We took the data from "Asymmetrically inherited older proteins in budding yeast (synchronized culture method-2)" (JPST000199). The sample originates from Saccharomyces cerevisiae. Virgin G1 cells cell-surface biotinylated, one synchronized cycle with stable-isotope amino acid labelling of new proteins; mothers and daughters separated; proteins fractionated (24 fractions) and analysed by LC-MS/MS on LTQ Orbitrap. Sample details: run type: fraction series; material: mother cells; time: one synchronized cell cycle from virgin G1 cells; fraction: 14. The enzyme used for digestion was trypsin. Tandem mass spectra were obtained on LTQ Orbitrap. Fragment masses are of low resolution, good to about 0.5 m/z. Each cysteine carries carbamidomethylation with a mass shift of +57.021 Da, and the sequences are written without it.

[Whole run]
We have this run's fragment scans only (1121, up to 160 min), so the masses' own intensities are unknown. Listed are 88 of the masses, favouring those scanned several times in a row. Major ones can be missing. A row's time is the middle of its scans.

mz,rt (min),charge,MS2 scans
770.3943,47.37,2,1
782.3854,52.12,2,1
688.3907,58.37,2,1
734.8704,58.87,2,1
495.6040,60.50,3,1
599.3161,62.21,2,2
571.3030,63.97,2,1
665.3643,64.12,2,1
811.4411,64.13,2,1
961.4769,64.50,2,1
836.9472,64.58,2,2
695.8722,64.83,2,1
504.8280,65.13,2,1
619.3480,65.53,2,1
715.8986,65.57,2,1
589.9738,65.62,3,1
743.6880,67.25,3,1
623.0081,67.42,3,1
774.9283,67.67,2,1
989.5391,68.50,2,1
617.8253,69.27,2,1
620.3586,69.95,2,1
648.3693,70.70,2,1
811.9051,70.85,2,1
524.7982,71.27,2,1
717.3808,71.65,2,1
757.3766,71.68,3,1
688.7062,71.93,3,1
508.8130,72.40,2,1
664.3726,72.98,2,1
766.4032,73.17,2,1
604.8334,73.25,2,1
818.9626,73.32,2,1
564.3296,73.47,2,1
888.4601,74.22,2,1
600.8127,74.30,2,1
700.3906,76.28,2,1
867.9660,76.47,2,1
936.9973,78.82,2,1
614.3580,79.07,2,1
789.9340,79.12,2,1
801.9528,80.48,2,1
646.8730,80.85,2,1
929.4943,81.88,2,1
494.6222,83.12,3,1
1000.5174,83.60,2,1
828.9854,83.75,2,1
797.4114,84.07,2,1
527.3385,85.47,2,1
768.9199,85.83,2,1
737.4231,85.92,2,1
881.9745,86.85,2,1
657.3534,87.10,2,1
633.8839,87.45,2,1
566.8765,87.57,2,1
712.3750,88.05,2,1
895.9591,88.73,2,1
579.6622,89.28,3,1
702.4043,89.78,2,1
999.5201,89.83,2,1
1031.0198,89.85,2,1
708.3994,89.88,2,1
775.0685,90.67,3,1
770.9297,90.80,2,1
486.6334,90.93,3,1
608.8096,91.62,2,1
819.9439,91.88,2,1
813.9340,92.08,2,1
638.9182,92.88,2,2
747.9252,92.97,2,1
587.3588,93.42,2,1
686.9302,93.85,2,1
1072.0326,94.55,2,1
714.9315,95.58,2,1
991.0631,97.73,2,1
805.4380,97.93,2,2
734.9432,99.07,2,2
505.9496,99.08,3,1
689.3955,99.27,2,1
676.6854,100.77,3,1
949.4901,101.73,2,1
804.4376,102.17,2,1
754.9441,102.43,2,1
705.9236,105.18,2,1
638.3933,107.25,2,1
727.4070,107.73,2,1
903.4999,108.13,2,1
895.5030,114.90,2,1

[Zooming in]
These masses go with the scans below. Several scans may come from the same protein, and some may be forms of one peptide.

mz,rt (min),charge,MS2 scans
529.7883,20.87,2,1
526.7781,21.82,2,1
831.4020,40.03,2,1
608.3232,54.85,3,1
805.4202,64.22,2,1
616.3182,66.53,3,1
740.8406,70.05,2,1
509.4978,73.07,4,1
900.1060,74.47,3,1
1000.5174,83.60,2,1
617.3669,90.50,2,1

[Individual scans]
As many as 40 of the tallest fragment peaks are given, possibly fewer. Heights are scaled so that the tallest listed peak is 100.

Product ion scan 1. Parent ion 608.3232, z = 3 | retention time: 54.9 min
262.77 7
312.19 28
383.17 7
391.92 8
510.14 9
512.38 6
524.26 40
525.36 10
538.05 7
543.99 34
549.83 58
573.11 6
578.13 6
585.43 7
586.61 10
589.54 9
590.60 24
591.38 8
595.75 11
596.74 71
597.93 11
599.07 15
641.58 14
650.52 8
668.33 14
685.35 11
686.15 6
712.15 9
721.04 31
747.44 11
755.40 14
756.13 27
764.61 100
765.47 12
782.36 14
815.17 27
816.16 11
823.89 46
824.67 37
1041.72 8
Peptide call: unknown

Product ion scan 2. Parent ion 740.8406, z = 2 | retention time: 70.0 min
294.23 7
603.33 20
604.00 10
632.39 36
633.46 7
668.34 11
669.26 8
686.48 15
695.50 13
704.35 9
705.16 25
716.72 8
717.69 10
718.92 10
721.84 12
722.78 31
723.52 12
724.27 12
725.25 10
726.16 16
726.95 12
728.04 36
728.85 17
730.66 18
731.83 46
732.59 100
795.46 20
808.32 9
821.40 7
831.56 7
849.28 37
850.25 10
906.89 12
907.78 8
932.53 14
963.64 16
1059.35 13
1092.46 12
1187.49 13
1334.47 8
Peptide call: CDICHYPIQFK
Match confidence: 0.99
Source protein: ERAD-associated E3 ubiquitin-protein ligase DOA10 (SSM4, P40318)
Ion assignments:
prec-H2O 2+	731.83
b6	849.28
y5	632.39
y9 2+	603.33
y6	795.46
y7	932.53
b8	1059.35
b9	1187.49
y8	1092.46
b6 iso1	850.25
b10	1334.47
a6	821.40
y2	294.23
y5 iso1	633.46

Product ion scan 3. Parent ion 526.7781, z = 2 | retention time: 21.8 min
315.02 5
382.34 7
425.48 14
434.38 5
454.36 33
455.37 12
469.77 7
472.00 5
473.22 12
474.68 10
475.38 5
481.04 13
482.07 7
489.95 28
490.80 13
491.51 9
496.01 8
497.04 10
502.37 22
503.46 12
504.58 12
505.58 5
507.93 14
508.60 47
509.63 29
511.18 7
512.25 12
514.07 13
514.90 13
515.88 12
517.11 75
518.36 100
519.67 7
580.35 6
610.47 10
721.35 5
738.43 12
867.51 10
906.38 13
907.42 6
Peptide call: NAEQHNLVK
Match confidence: 0.99
Source protein: Small ribosomal subunit protein uS10 (RPS20, P38701)
Ion assignments:
b8	906.38
y6	738.43
y4	473.22
y7	867.51
y5	610.47
y8 2+	469.77
b5	580.35
b8 iso1	907.42
y7 2+	434.38
y6-NH3	721.35
b3	315.02

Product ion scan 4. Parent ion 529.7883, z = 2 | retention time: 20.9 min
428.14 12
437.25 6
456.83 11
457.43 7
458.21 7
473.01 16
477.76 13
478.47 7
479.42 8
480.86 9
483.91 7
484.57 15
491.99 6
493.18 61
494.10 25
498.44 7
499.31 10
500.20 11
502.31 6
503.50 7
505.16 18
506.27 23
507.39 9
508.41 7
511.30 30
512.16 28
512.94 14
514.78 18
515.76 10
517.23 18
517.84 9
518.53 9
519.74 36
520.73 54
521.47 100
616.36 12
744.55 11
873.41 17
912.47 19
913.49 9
Relative to scan 3, this peptide measures about 6.02 Da heavier. Moved by the same mass, divided by the ion's charge: scan 3's y4 to 479.42, y5 to 616.36, y6 to 744.55, y7 to 873.41, y7 2+ to 437.25.
Peptide call: NAEQHNLVK(+6)
Match confidence: 0.75
Source protein: Small ribosomal subunit protein uS10 (RPS20, P38701), if the peptide is right
Ion assignments:
prec-H2O 2+	520.73
y7	873.41
y8 2+	473.01
y5	616.36
y6	744.55
y4	479.42
y7 2+	437.25

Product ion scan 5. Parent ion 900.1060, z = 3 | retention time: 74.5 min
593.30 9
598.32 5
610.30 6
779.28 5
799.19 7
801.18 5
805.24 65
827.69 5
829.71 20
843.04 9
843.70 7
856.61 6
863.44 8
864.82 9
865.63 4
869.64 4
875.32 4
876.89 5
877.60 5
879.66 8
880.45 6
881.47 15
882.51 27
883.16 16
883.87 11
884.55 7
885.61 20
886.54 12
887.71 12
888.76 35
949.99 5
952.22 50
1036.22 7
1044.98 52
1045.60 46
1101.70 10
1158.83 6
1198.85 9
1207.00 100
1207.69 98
Peptide call: NGNPNIWSSAGNSNTDHLNTPIVNR(+6)
Match confidence: 0.90
Source protein: mRNA-binding protein PUF2 (PUF2, Q12221)
Ion assignments:
y22 2+	1207.00
y22 3+	805.24
y19 2+	1044.98
y18 2+	952.22
y15 2+	829.71
b17 2+	883.87
y20 2+	1101.70
y16 2+	864.82
b6-NH3 or y10 2+	593.30
b6	610.30
y21 2+	1158.83
b7-NH3	779.28
y14 2+	801.18

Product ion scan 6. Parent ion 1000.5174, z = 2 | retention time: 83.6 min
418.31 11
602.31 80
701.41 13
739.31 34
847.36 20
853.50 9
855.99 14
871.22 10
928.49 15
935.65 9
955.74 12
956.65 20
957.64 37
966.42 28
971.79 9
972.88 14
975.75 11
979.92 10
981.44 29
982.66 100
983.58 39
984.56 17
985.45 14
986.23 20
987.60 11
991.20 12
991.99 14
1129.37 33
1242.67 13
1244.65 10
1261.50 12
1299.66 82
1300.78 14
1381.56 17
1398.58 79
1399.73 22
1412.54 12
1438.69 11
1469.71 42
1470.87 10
Peptide call: CEQLGIGLYNLHPGSTLK
Match confidence: 0.99
Source protein: Apurinic-apyrimidinic endonuclease 1 (APN1, P22936)
Ion assignments:
y12	1299.66
y6	602.31
b12	1398.58
y14	1469.71
y7	739.31
y10	1129.37
y9	966.42
b12 iso1	1399.73
b12-NH3	1381.56
y16 2+	855.99
y12 iso1	1300.78
y11	1242.67
b6	701.41
b11	1261.50
y14 iso1	1470.87
b8	871.22

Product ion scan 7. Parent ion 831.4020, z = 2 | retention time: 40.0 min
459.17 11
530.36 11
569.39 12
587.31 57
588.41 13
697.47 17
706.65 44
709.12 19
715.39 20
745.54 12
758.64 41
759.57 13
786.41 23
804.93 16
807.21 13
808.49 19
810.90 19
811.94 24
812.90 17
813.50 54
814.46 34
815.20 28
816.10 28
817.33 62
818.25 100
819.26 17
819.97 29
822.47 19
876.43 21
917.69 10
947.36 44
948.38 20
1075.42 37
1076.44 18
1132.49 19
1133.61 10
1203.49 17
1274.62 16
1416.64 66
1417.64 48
Peptide call: SYHAASQMAKPEDVK
Match confidence: 0.99
Source protein: T-complex protein 1 subunit alpha (TCP1, P12612)
Ion assignments:
b13	1416.64
y5	587.31
b13 iso1	1417.64
b9	947.36
y13 2+	706.65
b14 2+	758.64
b10	1075.42
y7	786.41
b8	876.43
y6	715.39
b9 iso1	948.38
prec-H2O 2+	822.47
y10	1132.49
b10 iso1	1076.44
y11	1203.49
y13-H2O 2+ or y6-H2O	697.47
y12	1274.62
y5 iso1	588.41
b5	530.36
b4	459.17
y10 iso1	1133.61

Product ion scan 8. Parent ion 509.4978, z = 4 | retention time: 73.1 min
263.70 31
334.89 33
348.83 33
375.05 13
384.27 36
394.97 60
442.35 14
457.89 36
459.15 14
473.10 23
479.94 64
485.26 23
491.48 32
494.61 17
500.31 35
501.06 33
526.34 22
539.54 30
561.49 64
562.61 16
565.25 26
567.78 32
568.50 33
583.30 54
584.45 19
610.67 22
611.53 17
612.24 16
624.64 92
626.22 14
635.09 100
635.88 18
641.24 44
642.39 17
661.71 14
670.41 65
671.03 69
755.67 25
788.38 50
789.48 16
Peptide call: SDKDHIAFYGIFDGHGGAK
Match confidence: 0.99
Source protein: Protein phosphatase 2C homolog 2 (PTC2, P39966)
Ion assignments:
y12 2+	635.09
b11 2+	624.64
y13 2+	670.41
y11 2+	561.49
y10 2+	479.94
b5	583.30
y8	788.38
y7	641.24
b7 2+	384.27
b8 2+	457.89
b6 2+	348.83
b10 2+	567.78
b9 2+	539.54
b5-H2O	565.25
b13 2+	755.67
y14 3+	485.26
y6	526.34
b5 iso1	584.45
y7 iso1	642.39
y8 iso1	789.48
y9-H2O 2+	442.35

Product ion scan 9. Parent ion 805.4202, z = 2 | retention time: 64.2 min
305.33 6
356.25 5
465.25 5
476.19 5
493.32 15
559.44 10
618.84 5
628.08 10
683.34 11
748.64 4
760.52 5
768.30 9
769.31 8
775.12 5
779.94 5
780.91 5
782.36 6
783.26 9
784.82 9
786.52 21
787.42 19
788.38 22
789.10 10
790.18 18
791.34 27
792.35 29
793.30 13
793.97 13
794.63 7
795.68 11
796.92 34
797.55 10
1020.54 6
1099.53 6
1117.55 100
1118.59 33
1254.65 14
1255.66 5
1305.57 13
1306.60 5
Peptide call: NLQHPPIYNLDTGK
Match confidence: 0.90
Source protein: Probable phosphoglycerate mutase PMU1 (PMU1, P36069)
Ion assignments:
y10	1117.55
y10 iso1	1118.59
y7-H2O	792.35
b4	493.32
y11	1254.65
y7-H2O iso1	793.30
b11	1305.57
y10 2+	559.44
y11 2+	628.08
b7-NH3	783.26
y9	1020.54
b7-H2O	782.36
y10-H2O	1099.53
y3	305.33
y11-H2O 2+	618.84
a4	465.25
b4-NH3	476.19
y11 iso1	1255.66
b11 iso1	1306.60
b3	356.25
y13 2+	748.64

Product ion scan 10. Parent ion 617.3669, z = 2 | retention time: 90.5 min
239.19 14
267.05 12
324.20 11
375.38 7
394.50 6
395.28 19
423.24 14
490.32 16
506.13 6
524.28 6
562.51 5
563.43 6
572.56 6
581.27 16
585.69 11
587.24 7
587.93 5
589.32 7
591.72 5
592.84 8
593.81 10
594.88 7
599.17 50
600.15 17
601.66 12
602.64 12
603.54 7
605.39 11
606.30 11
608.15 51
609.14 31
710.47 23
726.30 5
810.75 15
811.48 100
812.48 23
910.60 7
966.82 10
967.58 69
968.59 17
Peptide call: no confident match

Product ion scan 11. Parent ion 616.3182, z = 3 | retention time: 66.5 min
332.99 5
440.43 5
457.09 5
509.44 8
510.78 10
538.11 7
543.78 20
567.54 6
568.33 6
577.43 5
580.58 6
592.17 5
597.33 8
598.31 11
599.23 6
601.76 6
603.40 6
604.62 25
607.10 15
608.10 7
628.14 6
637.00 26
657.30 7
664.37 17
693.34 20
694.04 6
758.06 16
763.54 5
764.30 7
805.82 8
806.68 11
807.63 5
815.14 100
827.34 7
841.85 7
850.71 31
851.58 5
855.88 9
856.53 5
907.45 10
Peptide call: FANEIHDIGSVSHSLSK(+6)
Match confidence: 0.99
Source protein: Serine/threonine-protein kinase PSK2 (PSK2, Q08217)
Ion assignments:
y15 2+	815.14
y16 2+	850.71
y12 2+	637.00
y15 3+	543.78
y13 2+	693.34
y6	664.37
y14 2+	758.06
y9	907.45
y10 2+	510.78
b7	827.34
y7	763.54
y4	440.43
y5	577.43

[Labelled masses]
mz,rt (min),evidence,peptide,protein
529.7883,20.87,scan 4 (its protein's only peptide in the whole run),NAEQHNLVK(+6) (uncertain),"RPS20, if the peptide is right (rests on one peptide)"
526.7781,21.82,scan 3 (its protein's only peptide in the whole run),NAEQHNLVK,RPS20 (rests on one peptide)
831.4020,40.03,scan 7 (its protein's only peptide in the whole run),SYHAASQMAKPEDVK,TCP1 (rests on one peptide)
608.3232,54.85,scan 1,unknown,-
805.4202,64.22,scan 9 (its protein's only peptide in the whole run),NLQHPPIYNLDTGK,PMU1 (rests on one peptide)
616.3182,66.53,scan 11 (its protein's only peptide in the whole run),FANEIHDIGSVSHSLSK(+6),PSK2 (rests on one peptide)
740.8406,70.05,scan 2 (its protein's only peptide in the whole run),CDICHYPIQFK,SSM4 (rests on one peptide)
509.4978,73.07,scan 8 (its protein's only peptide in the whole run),SDKDHIAFYGIFDGHGGAK,PTC2 (rests on one peptide)
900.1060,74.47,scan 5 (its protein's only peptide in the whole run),NGNPNIWSSAGNSNTDHLNTPIVNR(+6),PUF2 (rests on one peptide)
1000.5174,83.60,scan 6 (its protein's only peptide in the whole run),CEQLGIGLYNLHPGSTLK,APN1 (rests on one peptide)
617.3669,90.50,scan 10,unknown,-